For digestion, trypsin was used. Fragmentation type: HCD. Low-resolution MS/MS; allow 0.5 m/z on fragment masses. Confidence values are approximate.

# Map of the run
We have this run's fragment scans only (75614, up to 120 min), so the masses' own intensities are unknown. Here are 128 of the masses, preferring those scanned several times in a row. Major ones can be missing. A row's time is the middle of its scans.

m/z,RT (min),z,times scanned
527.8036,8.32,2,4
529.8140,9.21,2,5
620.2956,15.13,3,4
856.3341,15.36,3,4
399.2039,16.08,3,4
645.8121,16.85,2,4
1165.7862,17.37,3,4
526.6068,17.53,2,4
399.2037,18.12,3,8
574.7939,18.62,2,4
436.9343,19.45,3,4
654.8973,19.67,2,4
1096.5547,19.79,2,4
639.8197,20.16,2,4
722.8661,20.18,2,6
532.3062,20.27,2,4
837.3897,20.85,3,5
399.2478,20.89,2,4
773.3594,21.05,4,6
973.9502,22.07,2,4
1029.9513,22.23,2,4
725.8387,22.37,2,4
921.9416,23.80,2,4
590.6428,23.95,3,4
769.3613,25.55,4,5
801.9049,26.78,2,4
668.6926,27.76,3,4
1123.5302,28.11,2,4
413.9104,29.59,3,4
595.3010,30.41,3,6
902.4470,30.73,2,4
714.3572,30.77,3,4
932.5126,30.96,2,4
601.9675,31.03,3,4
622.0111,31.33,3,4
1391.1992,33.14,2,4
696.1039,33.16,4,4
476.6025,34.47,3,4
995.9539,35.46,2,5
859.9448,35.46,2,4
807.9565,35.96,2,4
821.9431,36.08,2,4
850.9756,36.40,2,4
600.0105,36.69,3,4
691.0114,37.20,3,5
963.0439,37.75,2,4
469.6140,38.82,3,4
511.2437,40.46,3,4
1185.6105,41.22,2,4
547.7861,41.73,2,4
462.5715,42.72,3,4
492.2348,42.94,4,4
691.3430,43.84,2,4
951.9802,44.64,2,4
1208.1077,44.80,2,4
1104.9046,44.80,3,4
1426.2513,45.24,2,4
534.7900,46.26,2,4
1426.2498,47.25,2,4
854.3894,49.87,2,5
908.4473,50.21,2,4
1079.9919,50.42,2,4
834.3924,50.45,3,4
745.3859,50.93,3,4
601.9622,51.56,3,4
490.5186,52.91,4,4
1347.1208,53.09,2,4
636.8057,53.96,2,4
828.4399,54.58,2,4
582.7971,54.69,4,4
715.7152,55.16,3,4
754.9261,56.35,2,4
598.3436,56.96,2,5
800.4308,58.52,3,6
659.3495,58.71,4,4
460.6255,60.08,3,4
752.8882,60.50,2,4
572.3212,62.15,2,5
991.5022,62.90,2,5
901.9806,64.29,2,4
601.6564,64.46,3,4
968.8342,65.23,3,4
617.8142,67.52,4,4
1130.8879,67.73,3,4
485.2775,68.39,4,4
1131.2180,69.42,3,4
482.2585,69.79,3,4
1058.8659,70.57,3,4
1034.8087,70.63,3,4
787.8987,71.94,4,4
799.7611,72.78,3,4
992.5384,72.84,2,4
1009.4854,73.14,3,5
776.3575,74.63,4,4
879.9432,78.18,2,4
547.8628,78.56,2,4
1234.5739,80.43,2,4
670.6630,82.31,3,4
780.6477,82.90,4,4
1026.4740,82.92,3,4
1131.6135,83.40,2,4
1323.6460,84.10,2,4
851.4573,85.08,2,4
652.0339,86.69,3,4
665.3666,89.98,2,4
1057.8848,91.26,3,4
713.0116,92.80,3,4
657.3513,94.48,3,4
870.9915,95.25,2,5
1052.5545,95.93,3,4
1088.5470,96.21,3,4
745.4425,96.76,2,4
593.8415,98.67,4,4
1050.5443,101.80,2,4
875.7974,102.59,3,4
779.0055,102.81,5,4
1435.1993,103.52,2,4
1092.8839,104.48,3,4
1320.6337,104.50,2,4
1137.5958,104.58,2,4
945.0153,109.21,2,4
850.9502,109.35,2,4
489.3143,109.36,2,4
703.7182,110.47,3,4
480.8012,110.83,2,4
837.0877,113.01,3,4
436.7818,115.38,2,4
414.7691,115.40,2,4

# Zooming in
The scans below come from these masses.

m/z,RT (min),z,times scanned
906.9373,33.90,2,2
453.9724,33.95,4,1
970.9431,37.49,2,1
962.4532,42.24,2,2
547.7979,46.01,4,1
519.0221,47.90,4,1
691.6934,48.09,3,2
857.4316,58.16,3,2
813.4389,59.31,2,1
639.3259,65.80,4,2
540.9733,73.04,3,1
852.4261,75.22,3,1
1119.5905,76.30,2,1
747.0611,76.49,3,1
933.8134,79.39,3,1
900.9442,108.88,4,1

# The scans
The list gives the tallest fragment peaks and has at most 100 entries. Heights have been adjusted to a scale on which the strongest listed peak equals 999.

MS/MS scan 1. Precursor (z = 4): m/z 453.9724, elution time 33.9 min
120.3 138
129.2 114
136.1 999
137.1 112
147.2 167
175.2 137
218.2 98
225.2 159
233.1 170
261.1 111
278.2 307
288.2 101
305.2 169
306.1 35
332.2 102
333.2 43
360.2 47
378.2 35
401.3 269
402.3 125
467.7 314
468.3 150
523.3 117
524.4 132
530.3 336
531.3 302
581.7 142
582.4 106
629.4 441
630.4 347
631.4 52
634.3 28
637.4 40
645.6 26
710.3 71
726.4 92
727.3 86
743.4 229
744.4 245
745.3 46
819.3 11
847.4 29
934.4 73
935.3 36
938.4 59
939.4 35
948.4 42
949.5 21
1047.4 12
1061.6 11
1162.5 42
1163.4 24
Potential peptides:
1. SHYRQFDLDQAFSAK | 0.99
Peak identities:
y(1): 147.2
y(2): 218.2
y(3): 305.2
y(5): 523.3
y(13)(3+): 530.3
b(2): 225.2
b(6): 819.3
b(7): 934.4
b(7)(2+): 467.7
b(8): 1047.4
b(8)(2+): 524.4
b(9): 1162.5
b(9)(2+): 581.7
y(1)-H2O: 129.2
y(3)-NH3: 288.2
y(6)-NH3: 634.3
a(3): 360.2
imm(F): 120.3
imm(Y): 136.1
b(7) iso1: 935.3
b(9) iso1: 1163.4

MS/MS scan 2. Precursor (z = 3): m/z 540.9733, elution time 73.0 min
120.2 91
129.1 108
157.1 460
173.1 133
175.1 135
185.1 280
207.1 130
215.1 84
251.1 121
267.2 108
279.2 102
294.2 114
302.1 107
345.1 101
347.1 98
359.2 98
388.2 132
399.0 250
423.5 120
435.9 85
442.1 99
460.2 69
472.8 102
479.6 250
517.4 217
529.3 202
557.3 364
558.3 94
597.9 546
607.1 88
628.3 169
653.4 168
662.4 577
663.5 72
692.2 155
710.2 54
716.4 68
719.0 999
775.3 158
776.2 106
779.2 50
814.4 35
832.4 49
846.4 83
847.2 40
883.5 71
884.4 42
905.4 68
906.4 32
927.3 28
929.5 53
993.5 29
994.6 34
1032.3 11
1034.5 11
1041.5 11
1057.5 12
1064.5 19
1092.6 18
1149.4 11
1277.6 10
Potential peptides:
1. ALLEHLIDELEK[+42.0106]R | 0.85
Peak identities:
y(1): 175.1
y(2): 345.1
y(2)(2+): 173.1
y(4)(2+): 294.2
y(5): 716.4
y(7)(2+): 472.8
y(8): 1057.5
y(8)(2+): 529.3
y(9)(2+): 597.9
y(9)(3+): 399.0
y(10)(2+): 662.4
y(10)(3+): 442.1
y(11)(2+): 719.0
y(11)(3+): 479.6
y(12)(2+): 775.3
b(2): 185.1
b(8): 905.4
b(9): 1034.5
y(6)-NH3: 814.4
y(10)-H2O(2+): 653.4
a(2) or y(1)-H2O: 157.1
b(8) iso1: 906.4

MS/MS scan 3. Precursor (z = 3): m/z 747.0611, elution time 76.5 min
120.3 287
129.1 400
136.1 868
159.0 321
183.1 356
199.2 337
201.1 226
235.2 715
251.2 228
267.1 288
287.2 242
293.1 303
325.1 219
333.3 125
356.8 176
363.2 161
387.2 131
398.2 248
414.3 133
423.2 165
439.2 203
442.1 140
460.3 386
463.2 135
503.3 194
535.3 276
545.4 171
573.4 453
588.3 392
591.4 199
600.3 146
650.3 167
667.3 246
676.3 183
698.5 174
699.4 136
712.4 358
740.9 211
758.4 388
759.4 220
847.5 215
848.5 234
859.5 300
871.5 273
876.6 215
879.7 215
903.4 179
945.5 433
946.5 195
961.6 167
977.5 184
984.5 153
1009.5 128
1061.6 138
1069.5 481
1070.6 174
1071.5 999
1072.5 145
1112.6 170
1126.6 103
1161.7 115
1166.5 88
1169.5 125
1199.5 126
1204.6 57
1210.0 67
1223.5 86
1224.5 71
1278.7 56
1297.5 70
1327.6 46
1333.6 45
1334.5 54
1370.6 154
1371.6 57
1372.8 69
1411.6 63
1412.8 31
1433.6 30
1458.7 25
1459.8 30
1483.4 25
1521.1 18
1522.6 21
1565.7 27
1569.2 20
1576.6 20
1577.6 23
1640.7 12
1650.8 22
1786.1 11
Potential peptides:
1. YEPIPVQNVEPTLGIGAPTDK selected as M+1 | 0.99
Peak identities:
y(3): 363.2
y(4): 460.3
y(6): 588.3
y(8): 758.4
y(9): 871.5
y(11): 1069.5
y(11)(2+): 535.3
b(2): 293.1
b(4): 503.3
b(5): 600.3
b(7)(2+): 414.3
b(10): 1169.5
b(15): 1650.8
y(1)-H2O: 129.1
y(17)-H2O(2+): 859.5
imm(Y): 136.1
y(8) iso1: 759.4
y(11) iso1: 1070.6

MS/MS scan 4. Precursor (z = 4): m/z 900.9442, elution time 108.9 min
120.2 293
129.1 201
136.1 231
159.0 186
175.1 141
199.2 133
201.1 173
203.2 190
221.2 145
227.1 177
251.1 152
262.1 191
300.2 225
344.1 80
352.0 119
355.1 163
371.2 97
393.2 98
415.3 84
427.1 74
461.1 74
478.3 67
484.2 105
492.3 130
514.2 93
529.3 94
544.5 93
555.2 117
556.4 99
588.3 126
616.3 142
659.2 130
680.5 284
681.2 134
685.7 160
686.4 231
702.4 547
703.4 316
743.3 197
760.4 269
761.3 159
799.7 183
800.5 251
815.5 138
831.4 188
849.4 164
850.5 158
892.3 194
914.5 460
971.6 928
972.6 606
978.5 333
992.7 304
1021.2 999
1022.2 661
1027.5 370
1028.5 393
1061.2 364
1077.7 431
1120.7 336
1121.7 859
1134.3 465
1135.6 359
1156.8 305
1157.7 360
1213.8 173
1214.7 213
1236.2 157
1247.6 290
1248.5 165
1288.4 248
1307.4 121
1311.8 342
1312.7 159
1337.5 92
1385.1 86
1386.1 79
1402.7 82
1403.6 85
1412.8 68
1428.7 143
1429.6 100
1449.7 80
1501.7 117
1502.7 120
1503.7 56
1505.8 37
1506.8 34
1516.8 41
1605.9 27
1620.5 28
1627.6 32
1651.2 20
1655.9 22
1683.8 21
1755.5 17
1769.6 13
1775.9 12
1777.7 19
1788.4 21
Potential peptides:
1. WPAEYLPGIFNASLVDEVLDIHQRDAENTMR selected as M+1 | 0.90
2. WPAEYLPGIFN[+0.9840]ASLVDEVLDIHQRDAENTMR | 0.10
Deamidation and a 13C precursor both add about 1 Da.
Peak identities, assuming the first:
y(1): 175.1
y(9): 1120.7
y(14)(2+): 849.4
y(16)(2+): 971.6
y(17)(2+): 1021.2
y(17)(3+): 681.2
y(18)(2+): 1077.7
y(20)(2+): 1156.8
y(21)(2+): 1213.8
b(3): 355.1
b(4): 484.2
b(6): 760.4
b(8): 914.5
b(13)-H2O: 1428.7
y(8) or b(18)-H2O(2+): 992.7
b(9) or b(27)(3+): 1027.5
imm(F): 120.2
imm(Y): 136.1
imm(W): 159.0
b(6) iso1: 761.3
b(13)-H2O iso1: 1429.6

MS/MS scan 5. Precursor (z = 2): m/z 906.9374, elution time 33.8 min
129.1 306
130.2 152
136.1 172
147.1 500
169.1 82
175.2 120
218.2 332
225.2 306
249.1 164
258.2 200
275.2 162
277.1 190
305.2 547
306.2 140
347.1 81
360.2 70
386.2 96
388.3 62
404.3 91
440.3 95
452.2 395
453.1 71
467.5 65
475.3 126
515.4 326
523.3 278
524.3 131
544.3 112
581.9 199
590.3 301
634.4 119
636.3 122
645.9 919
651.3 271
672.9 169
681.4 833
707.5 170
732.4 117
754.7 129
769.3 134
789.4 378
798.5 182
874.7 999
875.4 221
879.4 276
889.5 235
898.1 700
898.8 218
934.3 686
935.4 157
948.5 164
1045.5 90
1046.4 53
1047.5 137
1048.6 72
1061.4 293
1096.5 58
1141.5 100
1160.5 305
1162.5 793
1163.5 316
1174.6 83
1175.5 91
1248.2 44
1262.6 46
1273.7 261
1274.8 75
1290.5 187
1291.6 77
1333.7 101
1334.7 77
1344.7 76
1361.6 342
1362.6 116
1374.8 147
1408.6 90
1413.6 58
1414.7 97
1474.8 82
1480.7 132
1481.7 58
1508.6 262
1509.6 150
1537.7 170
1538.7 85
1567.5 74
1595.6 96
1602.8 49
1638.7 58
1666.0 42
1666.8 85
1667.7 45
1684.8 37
The same neutral mass as scan 1, in a different charge state and at about the same time. Recurring here: that scan's b(7), b(8), b(9), b(9)(2+), y(1), y(2), y(3) and y(5).
Potential peptides:
1. SHYRQFDLDQAFSAK | 0.99
Peak identities:
y(1): 147.1
y(2): 218.2
y(3): 305.2
y(4): 452.2
y(5): 523.3
y(6): 651.3
y(8): 879.4
y(8)(2+): 440.3
y(10): 1141.5
b(2): 225.2
b(4): 544.3
b(7): 934.3
b(8): 1047.5
b(9): 1162.5
b(9)(2+): 581.9
b(10): 1290.5
b(10)(2+): 645.9
b(11): 1361.6
b(11)(2+): 681.4
b(12): 1508.6
b(13): 1595.6
b(13)(2+): 798.5
b(14): 1666.8
y(1)-H2O: 129.1
y(6)-NH3: 634.4
y(12)-NH3: 1408.6
b(11)-NH3: 1344.7
a(3): 360.2
a(10): 1262.6
a(12): 1480.7
a(14): 1638.7
precursor-H2O(2+): 898.1
imm(Y): 136.1
y(4) iso1: 453.1
y(5) iso1: 524.3
b(7) iso1: 935.4
b(8) iso1: 1048.6
b(9) iso1: 1163.5
b(10) iso1: 1291.6
b(11) iso1: 1362.6
b(12) iso1: 1509.6
b(14) iso1: 1667.7

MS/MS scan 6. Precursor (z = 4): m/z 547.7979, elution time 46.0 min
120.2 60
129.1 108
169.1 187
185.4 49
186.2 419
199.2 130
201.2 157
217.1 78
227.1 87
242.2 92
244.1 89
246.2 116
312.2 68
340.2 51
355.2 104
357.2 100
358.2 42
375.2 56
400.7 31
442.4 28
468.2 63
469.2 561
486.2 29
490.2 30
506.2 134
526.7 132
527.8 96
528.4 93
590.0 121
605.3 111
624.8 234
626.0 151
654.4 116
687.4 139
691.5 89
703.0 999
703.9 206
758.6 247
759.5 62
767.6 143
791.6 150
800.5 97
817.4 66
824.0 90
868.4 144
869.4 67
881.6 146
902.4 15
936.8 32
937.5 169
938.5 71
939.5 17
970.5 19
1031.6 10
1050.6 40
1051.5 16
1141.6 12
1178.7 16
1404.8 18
Potential peptides:
1. GQIQDIEPEQIHLAIKEAR | 0.99
Peak identities:
y(2): 246.2
y(3): 375.2
y(6): 687.4
y(7): 800.5
y(7)(2+): 400.7
y(8): 937.5
y(9): 1050.6
y(10): 1178.7
y(10)(2+): 590.0
y(11)(2+): 654.4
y(12): 1404.8
y(12)(2+): 703.0
y(12)(3+): 469.2
y(13)(2+): 767.6
y(14)(2+): 824.0
b(2): 186.2
y(3)-H2O: 357.2
y(4)-NH3: 486.2
y(13)-H2O(2+): 758.6
y(16)-H2O(2+): 936.8
b(2)-NH3: 169.1
b(9)(2+) or y(13)-H2O(3+): 506.2
y(15)(2+) or b(8): 881.6
y(8) iso1: 938.5
y(9) iso1: 1051.5

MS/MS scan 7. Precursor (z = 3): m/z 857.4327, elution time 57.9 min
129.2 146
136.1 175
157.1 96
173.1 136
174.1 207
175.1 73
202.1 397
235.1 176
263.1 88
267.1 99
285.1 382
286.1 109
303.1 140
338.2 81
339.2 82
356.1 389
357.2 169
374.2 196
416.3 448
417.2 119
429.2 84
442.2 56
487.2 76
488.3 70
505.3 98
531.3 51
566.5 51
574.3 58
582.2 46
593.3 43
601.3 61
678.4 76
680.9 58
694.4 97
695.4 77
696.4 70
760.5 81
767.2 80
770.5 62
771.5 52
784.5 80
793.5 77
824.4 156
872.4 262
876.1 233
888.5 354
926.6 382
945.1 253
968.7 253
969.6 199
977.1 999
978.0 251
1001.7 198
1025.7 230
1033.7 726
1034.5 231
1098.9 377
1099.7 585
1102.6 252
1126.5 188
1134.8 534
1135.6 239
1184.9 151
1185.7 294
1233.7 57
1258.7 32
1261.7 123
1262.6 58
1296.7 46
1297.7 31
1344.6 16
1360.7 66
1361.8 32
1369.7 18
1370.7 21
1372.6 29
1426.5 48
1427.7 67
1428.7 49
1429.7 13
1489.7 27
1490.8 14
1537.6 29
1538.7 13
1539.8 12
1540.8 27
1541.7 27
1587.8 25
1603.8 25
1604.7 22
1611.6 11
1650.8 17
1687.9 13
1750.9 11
Potential peptides:
1. NSTAMLTTFNEVNMKPIM[+15.9949]DLRK | 0.95
Peak identities:
y(3): 416.3
y(4): 531.3
y(5): 678.4
y(7): 888.5
y(9)(2+): 574.3
y(10): 1261.7
y(11): 1360.7
y(11)(2+): 680.9
y(12): 1489.7
y(13): 1603.8
y(14): 1750.9
y(14)(2+): 876.1
y(15)(2+): 926.6
y(16)(2+): 977.1
y(17)(2+): 1033.7
y(18)(2+): 1098.9
y(20)(2+): 1184.9
b(2): 202.1
b(4): 374.2
b(5): 505.3
y(1)-H2O: 129.2
y(13)-H2O(2+): 793.5
b(4)-H2O: 356.1
b(5)-H2O: 487.2
b(6)-NH3: 601.3
b(14)-NH3: 1537.6
a(2): 174.1
y(2)-H2O or b(3)-H2O: 285.1
y(2) or b(3): 303.1
y(19)(2+) or b(20)(2+): 1134.8
y(3) iso1: 417.2
y(10) iso1: 1262.6
y(11) iso1: 1361.8
y(12) iso1: 1490.8
b(14)-NH3 iso1: 1538.7
y(13) iso1: 1604.7

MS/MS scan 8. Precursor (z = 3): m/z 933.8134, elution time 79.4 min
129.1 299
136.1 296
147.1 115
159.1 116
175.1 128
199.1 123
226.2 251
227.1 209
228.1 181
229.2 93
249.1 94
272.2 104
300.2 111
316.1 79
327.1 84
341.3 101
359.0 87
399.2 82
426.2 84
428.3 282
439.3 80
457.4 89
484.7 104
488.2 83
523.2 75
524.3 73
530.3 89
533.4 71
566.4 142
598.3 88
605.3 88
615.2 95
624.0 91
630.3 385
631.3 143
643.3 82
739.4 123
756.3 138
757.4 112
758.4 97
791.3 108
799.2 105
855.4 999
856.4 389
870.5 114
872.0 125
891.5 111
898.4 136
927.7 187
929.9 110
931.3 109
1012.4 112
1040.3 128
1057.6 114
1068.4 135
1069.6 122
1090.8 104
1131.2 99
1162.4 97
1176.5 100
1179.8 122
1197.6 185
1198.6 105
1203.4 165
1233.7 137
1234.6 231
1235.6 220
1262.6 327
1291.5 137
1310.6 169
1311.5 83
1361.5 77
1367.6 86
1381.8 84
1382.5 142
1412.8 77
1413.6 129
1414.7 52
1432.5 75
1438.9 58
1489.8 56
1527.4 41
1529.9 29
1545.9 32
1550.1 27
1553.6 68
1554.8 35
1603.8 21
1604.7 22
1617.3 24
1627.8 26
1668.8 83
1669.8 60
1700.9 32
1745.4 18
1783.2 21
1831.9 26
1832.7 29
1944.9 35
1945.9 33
Potential peptides:
1. GEEVDRIVGLEIGADDYIPKPFNPR | 0.99
Peak identities:
y(1): 175.1
y(2): 272.2
y(4): 533.4
y(5): 630.3
y(6): 758.4
y(7): 855.4
y(7)(2+): 428.3
y(9)(2+): 566.4
y(10)(2+): 624.0
y(11): 1361.5
y(12): 1432.5
y(13): 1489.8
y(19)(2+): 1057.6
y(23)(3+): 872.0
b(3): 316.1
b(5): 530.3
b(7): 799.2
b(8): 898.4
b(10): 1068.4
b(11): 1197.6
b(12): 1310.6
b(13): 1367.6
b(14): 1438.9
b(16): 1668.8
b(17): 1831.9
b(18): 1944.9
y(22)-H2O(2+): 1233.7
a(2): 159.1
imm(Y): 136.1
y(5) iso1: 631.3
y(7) iso1: 856.4
b(11) iso1: 1198.6
b(12) iso1: 1311.5
b(16) iso1: 1669.8
b(18) iso1: 1945.9

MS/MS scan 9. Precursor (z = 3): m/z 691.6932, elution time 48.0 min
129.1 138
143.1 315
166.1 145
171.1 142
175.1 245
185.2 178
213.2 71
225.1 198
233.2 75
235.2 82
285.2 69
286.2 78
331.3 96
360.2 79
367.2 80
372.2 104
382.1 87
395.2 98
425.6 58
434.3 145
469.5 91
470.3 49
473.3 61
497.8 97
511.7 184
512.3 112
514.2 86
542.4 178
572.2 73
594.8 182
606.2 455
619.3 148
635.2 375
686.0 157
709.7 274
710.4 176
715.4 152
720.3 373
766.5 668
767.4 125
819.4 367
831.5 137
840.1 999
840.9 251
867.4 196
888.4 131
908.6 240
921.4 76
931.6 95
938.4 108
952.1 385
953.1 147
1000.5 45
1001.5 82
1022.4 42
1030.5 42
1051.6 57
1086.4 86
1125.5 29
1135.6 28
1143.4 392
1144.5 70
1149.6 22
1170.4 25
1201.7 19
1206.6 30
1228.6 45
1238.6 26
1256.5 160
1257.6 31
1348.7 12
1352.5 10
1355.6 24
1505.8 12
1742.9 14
Potential peptides:
1. GISHFITEHIAPFYERR | 0.99
Peak identities:
y(1): 175.1
y(2): 331.3
y(2)(2+): 166.1
y(6): 867.4
y(7): 938.4
y(8): 1051.6
y(11)(2+): 709.7
y(12)(2+): 766.5
y(13)(2+): 840.1
y(14)(2+): 908.6
y(14)(3+): 606.2
y(15)(2+): 952.1
y(15)(3+): 635.2
b(2): 171.1
b(4): 395.2
b(5): 542.4
b(9): 1022.4
b(10): 1135.6
b(11): 1206.6
b(15): 1742.9
y(7)-NH3: 921.4
a(2): 143.1
a(4): 367.2
a(5): 514.2
b(9)(2+) or y(12)(3+): 511.7
y(9)(2+) or b(11)-H2O(2+): 594.8
precursor-H2O(3+): 686.0

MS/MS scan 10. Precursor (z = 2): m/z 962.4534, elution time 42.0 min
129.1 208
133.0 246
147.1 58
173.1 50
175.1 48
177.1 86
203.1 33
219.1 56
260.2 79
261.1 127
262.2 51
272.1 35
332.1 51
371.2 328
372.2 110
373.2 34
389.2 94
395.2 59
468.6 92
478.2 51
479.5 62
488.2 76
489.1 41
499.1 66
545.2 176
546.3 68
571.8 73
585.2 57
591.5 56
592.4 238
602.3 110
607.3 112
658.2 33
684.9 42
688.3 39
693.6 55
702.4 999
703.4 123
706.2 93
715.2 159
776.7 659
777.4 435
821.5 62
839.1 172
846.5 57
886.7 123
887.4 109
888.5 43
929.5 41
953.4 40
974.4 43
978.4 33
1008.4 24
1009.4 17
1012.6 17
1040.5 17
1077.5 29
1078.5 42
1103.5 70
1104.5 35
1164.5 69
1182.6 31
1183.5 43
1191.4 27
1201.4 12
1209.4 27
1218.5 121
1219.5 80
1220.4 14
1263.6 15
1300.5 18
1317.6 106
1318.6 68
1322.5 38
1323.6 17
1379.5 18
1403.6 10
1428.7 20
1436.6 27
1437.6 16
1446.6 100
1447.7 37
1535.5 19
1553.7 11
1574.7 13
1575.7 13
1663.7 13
Potential peptides:
1. MSMKEVDEQMLNVQNK | 0.99
Peak identities:
y(1): 147.1
y(2): 261.1
y(3): 389.2
y(4): 488.2
y(5): 602.3
y(7): 846.5
y(8): 974.4
y(9): 1103.5
y(10): 1218.5
y(11): 1317.6
y(12): 1446.6
b(2): 219.1
b(4): 478.2
b(5): 607.3
b(6): 706.2
b(9): 1078.5
b(10): 1209.4
b(11): 1322.5
b(12): 1436.6
b(13): 1535.5
b(14): 1663.7
y(1)-H2O: 129.1
y(3)-H2O: 371.2
y(5)-NH3: 585.2
y(12)-H2O: 1428.7
b(3)-H2O: 332.1
b(6)-H2O: 688.3
b(10)-H2O: 1191.4
precursor-H2O(2+): 953.4
y(9) iso1: 1104.5
y(10) iso1: 1219.5
y(11) iso1: 1318.6
b(11) iso1: 1323.6
b(12) iso1: 1437.6
y(12) iso1: 1447.7

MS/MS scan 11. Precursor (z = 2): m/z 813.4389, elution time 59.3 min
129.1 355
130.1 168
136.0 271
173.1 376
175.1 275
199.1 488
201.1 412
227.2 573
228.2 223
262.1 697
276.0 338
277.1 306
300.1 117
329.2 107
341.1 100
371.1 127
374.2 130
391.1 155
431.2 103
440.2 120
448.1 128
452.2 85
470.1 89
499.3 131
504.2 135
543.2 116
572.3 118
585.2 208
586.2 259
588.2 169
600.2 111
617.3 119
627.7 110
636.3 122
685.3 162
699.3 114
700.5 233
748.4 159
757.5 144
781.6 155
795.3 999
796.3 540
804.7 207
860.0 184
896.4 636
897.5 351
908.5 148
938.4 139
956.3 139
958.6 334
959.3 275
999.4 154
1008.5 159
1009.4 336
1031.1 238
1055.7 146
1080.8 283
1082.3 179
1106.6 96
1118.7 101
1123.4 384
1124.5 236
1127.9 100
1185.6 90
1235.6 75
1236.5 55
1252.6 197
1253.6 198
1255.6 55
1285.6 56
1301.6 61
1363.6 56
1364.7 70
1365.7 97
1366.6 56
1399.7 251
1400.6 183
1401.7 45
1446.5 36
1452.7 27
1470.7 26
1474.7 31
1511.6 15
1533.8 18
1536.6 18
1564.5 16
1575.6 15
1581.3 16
Potential peptides:
1. ILFENLTPLHAN[+0.9840]SR | 0.98
Peak identities:
y(1): 175.1
y(2): 262.1
y(4): 448.1
y(5): 585.2
y(7): 795.3
y(8): 896.4
y(9): 1009.4
y(10): 1123.4
y(11): 1252.6
y(12): 1399.7
y(12)(2+): 700.5
b(2): 227.2
b(3): 374.2
b(5): 617.3
b(12): 1364.7
y(4)-NH3: 431.2
y(10)-NH3: 1106.6
y(11)-NH3: 1235.6
b(5)-NH3: 600.2
a(2): 199.1
y(7) iso1: 796.3
y(8) iso1: 897.5
y(10) iso1: 1124.5
y(11)-NH3 iso1: 1236.5
y(12) iso1: 1400.6

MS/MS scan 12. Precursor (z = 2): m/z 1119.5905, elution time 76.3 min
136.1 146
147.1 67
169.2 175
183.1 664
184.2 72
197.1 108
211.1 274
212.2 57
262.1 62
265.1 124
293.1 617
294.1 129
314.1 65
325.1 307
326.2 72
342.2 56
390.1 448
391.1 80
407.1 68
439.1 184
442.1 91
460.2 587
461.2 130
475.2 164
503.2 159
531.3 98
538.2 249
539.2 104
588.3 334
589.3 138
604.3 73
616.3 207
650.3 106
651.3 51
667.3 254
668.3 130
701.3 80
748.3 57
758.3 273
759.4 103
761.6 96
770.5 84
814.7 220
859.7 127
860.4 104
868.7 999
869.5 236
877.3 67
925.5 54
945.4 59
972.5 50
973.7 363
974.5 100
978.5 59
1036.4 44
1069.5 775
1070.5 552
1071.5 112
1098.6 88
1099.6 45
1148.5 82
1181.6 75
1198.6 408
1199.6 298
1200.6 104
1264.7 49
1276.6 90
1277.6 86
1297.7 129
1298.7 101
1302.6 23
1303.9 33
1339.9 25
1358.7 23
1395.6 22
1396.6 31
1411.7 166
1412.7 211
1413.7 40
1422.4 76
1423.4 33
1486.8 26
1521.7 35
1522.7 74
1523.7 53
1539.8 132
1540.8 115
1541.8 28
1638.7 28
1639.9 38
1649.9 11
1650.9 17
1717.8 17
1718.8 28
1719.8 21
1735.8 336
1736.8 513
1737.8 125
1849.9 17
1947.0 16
Potential peptides:
1. YEPIPVQNVEPTLGIGAPTDK | 0.99
Peak identities:
y(1): 147.1
y(2): 262.1
y(4): 460.2
y(5): 531.3
y(6): 588.3
y(7): 701.3
y(8): 758.3
y(10): 972.5
y(11): 1069.5
y(12): 1198.6
y(13): 1297.7
y(14): 1411.7
y(15): 1539.8
y(15)(2+): 770.5
y(16): 1638.7
y(17): 1735.8
y(17)(2+): 868.7
y(18)(2+): 925.5
y(19)(2+): 973.7
b(2): 293.1
b(3): 390.1
b(4): 503.2
b(15): 1650.9
y(4)-H2O: 442.1
y(12)-NH3: 1181.6
y(15)-H2O: 1521.7
y(15)-NH3: 1522.7
y(15)-H2O(2+): 761.6
y(17)-H2O: 1717.8
y(17)-NH3: 1718.8
a(2): 265.1
a(4): 475.2
b(3) iso1: 391.1
y(4) iso1: 461.2
y(6) iso1: 589.3
y(8) iso1: 759.4
y(11) iso1: 1070.5
y(12) iso1: 1199.6
y(13) iso1: 1298.7
y(15)-NH3 iso1: 1523.7
y(15) iso1: 1540.8
y(17)-NH3 iso1: 1719.8

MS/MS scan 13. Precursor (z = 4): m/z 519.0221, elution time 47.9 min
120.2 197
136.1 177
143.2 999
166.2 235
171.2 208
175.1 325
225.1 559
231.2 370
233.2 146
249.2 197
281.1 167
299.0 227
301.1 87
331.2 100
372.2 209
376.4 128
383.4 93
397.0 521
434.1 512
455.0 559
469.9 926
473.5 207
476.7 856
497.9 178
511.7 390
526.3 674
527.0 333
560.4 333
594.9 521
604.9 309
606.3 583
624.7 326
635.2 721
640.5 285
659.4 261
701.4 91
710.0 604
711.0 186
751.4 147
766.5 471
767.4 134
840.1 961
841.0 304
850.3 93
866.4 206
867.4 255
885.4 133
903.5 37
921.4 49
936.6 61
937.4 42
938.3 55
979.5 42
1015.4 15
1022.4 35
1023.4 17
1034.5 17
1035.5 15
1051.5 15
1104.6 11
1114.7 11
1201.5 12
Same neutral mass as scan 9, in a different charge state and at about the same time. The peaks in common include that scan's y(2)(2+), y(6), y(7), y(8), y(11)(2+), y(12)(2+), y(13)(2+) and y(15)(3+).
Potential peptides:
1. GISHFITEHIAPFYERR | 0.99
Peak identities:
y(1): 175.1
y(2): 331.2
y(2)(2+): 166.2
y(6): 867.4
y(7): 938.3
y(7)(2+): 469.9
y(8): 1051.5
y(8)(2+): 526.3
y(9)(2+): 594.9
y(9)(3+): 397.0
y(10)(2+): 659.4
y(11)(2+): 710.0
y(12)(2+): 766.5
y(13)(2+): 840.1
y(13)(3+): 560.4
y(15)(3+): 635.2
b(2): 171.2
b(8): 885.4
b(9): 1022.4
y(6)-NH3: 850.3
y(7)-NH3: 921.4
a(2): 143.2
b(9)(2+) or y(12)(3+): 511.7
y(14)(3+) or y(4)-NH3: 606.3
imm(F): 120.2
imm(Y): 136.1
b(9) iso1: 1023.4

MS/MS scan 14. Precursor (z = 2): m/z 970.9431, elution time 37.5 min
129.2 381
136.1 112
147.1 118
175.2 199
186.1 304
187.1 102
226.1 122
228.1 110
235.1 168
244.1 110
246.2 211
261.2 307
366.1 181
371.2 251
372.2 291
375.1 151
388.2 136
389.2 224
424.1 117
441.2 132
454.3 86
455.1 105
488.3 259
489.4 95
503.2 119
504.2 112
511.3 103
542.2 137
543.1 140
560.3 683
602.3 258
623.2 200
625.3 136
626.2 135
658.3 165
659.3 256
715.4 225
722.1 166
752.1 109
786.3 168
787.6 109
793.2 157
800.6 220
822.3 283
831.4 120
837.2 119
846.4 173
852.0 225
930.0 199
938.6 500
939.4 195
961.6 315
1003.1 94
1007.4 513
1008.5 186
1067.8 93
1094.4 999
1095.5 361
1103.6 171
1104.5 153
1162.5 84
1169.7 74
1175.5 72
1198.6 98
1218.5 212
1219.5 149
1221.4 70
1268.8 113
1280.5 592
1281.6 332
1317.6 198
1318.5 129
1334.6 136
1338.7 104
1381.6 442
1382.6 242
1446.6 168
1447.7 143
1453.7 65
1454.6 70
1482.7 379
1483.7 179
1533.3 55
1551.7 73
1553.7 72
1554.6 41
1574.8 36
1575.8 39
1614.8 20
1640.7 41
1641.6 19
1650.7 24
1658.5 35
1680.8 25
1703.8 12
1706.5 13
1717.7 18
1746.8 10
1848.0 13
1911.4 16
Against scan 10, this peptide measures about 16.98 Da heavier. Shared peaks include that scan's y(1), y(2), y(3), y(4), y(5) and y(7). Moved by the same mass: that scan's b(12) to 1453.7, b(14) to 1680.8.
Potential peptides:
1. M[+15.9949]SMKEVDEQ[+0.9840]MLNVQNK | 0.60
2. M[+15.9949]SMKEVDEQMLNVQNK selected as M+1 | 0.35
Deamidation and a 13C precursor both add about 1 Da.
Peak identities, assuming the first:
y(1): 147.1
y(2): 261.2
y(3): 389.2
y(4): 488.3
y(5): 602.3
y(6): 715.4
y(7): 846.4
y(9): 1104.5
y(10): 1219.5
y(12): 1447.7
y(13): 1575.8
b(2): 235.1
b(3): 366.1
b(5): 623.2
b(7): 837.2
b(12): 1453.7
b(14): 1680.8
y(1)-H2O: 129.2
y(2)-NH3: 244.1
y(3)-H2O: 371.2
y(3)-NH3: 372.2
precursor-H2O(2+): 961.6
y(4) iso1: 489.4
b(12) iso1: 1454.6

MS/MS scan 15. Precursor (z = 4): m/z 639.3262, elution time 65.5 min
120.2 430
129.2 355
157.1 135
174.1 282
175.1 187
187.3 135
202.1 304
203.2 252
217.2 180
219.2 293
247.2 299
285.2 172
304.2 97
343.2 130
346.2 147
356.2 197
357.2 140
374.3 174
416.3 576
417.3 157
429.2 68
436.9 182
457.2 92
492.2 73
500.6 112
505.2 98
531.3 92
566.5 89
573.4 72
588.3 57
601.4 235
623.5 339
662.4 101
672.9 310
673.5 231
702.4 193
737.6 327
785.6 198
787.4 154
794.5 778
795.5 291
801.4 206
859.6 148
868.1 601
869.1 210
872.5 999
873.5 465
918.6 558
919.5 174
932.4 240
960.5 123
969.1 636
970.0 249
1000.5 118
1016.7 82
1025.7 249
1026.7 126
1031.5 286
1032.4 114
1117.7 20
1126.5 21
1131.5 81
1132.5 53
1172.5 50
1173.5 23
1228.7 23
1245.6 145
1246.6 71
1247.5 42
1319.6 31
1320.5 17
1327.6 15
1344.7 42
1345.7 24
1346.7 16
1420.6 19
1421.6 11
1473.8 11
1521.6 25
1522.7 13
Compared with scan 7, the neutral mass is about 16.00 Da lighter. Recurring here: scan 7's b(2), b(4), b(5), y(3) and y(4). Moved by the same mass, divided by the ion's charge: that scan's y(5) to 662.4, y(7) to 872.5, y(9)(2+) to 566.5, y(10) to 1245.6, y(11) to 1344.7.
Potential peptides:
1. NSTAMLTTFNEVNMKPIMDLRK | 0.99
Peak identities:
y(3): 416.3
y(4): 531.3
y(5): 662.4
y(7): 872.5
y(7)(2+): 436.9
y(8): 1000.5
y(9): 1131.5
y(9)(2+): 566.5
y(10): 1245.6
y(10)(2+): 623.5
y(11): 1344.7
y(11)(2+): 672.9
y(12): 1473.8
y(12)(2+): 737.6
y(12)(3+): 492.2
y(13)(2+): 794.5
y(14)(2+): 868.1
y(15)(2+): 918.6
y(16)(2+): 969.1
y(17)(2+): 1025.7
b(2): 202.1
b(4): 374.3
b(5): 505.2
y(1)-H2O: 129.2
y(10)-NH3: 1228.7
y(17)-H2O(2+): 1016.7
b(4)-H2O: 356.2
b(6)-NH3: 601.4
b(7)-NH3: 702.4
a(2): 174.1
a(4): 346.2
b(3)-H2O or y(2)-H2O: 285.2
imm(F): 120.2
y(3) iso1: 417.3
y(7) iso1: 873.5
y(9) iso1: 1132.5
y(10) iso1: 1246.6
y(11) iso1: 1345.7

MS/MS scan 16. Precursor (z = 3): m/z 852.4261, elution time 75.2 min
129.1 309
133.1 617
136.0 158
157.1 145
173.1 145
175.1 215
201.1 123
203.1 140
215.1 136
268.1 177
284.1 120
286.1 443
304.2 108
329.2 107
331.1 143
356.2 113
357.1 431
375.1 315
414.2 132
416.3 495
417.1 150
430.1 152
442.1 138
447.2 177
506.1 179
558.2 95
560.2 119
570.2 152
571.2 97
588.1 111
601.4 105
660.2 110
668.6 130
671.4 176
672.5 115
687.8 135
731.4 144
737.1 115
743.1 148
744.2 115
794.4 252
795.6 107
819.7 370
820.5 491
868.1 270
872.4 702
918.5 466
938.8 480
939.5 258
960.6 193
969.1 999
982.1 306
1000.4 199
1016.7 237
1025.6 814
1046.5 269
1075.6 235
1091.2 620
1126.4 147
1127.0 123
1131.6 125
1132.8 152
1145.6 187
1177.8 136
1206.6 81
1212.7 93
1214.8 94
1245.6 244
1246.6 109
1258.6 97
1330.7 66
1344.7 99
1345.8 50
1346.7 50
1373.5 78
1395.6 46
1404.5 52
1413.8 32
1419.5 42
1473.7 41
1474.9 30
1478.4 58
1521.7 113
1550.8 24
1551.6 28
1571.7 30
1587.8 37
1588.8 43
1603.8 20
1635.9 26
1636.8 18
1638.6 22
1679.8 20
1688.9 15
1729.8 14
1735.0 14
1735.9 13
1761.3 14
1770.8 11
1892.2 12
Compared with scan 15, this peptide measures about 0.98 Da heavier. Shared peaks include that scan's y(10), y(11), y(12), y(13)(2+), y(14)(2+), y(15)(2+), y(16)(2+) and y(17)(2+).
Potential peptides:
1. N[+0.9840]STAMLTTFNEVNMKPIMDLRK | 0.98
Peak identities:
y(3): 416.3
y(7): 872.4
y(8): 1000.4
y(9): 1131.6
y(10): 1245.6
y(11): 1344.7
y(12): 1473.7
y(13): 1587.8
y(13)(2+): 794.4
y(14): 1735.0
y(14)(2+): 868.1
y(15)(2+): 918.5
y(16)(2+): 969.1
y(17)(2+): 1025.6
y(18)(2+): 1091.2
b(2): 203.1
b(3): 304.2
b(4): 375.1
b(5): 506.1
y(1)-H2O: 129.1
y(17)-H2O(2+): 1016.7
b(4)-H2O: 357.1
a(2): 175.1
b(3)-H2O or y(2)-NH3: 286.1
b(20)(2+) or y(19)(2+): 1127.0
y(3) iso1: 417.1
y(10) iso1: 1246.6
y(11) iso1: 1345.8
y(12) iso1: 1474.9
y(13) iso1: 1588.8
y(14) iso1: 1735.9

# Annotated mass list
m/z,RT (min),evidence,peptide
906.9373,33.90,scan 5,SHYRQFDLDQAFSAK
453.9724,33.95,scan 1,SHYRQFDLDQAFSAK
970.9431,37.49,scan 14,M[+15.9949]SMKEVDEQ[+0.9840]MLNVQNK (uncertain)
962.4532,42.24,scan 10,MSMKEVDEQMLNVQNK
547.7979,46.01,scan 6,GQIQDIEPEQIHLAIKEAR
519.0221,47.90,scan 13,GISHFITEHIAPFYERR
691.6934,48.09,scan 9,GISHFITEHIAPFYERR
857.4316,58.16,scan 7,NSTAMLTTFNEVNMKPIM[+15.9949]DLRK
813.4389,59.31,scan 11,ILFENLTPLHAN[+0.9840]SR
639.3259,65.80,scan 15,NSTAMLTTFNEVNMKPIMDLRK
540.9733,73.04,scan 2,ALLEHLIDELEK[+42.0106]R
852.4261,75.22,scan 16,N[+0.9840]STAMLTTFNEVNMKPIMDLRK
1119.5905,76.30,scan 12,YEPIPVQNVEPTLGIGAPTDK
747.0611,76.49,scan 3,YEPIPVQNVEPTLGIGAPTDK selected as M+1
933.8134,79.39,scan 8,GEEVDRIVGLEIGADDYIPKPFNPR
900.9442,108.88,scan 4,WPAEYLPGIFNASLVDEVLDIHQRDAENTMR selected as M+1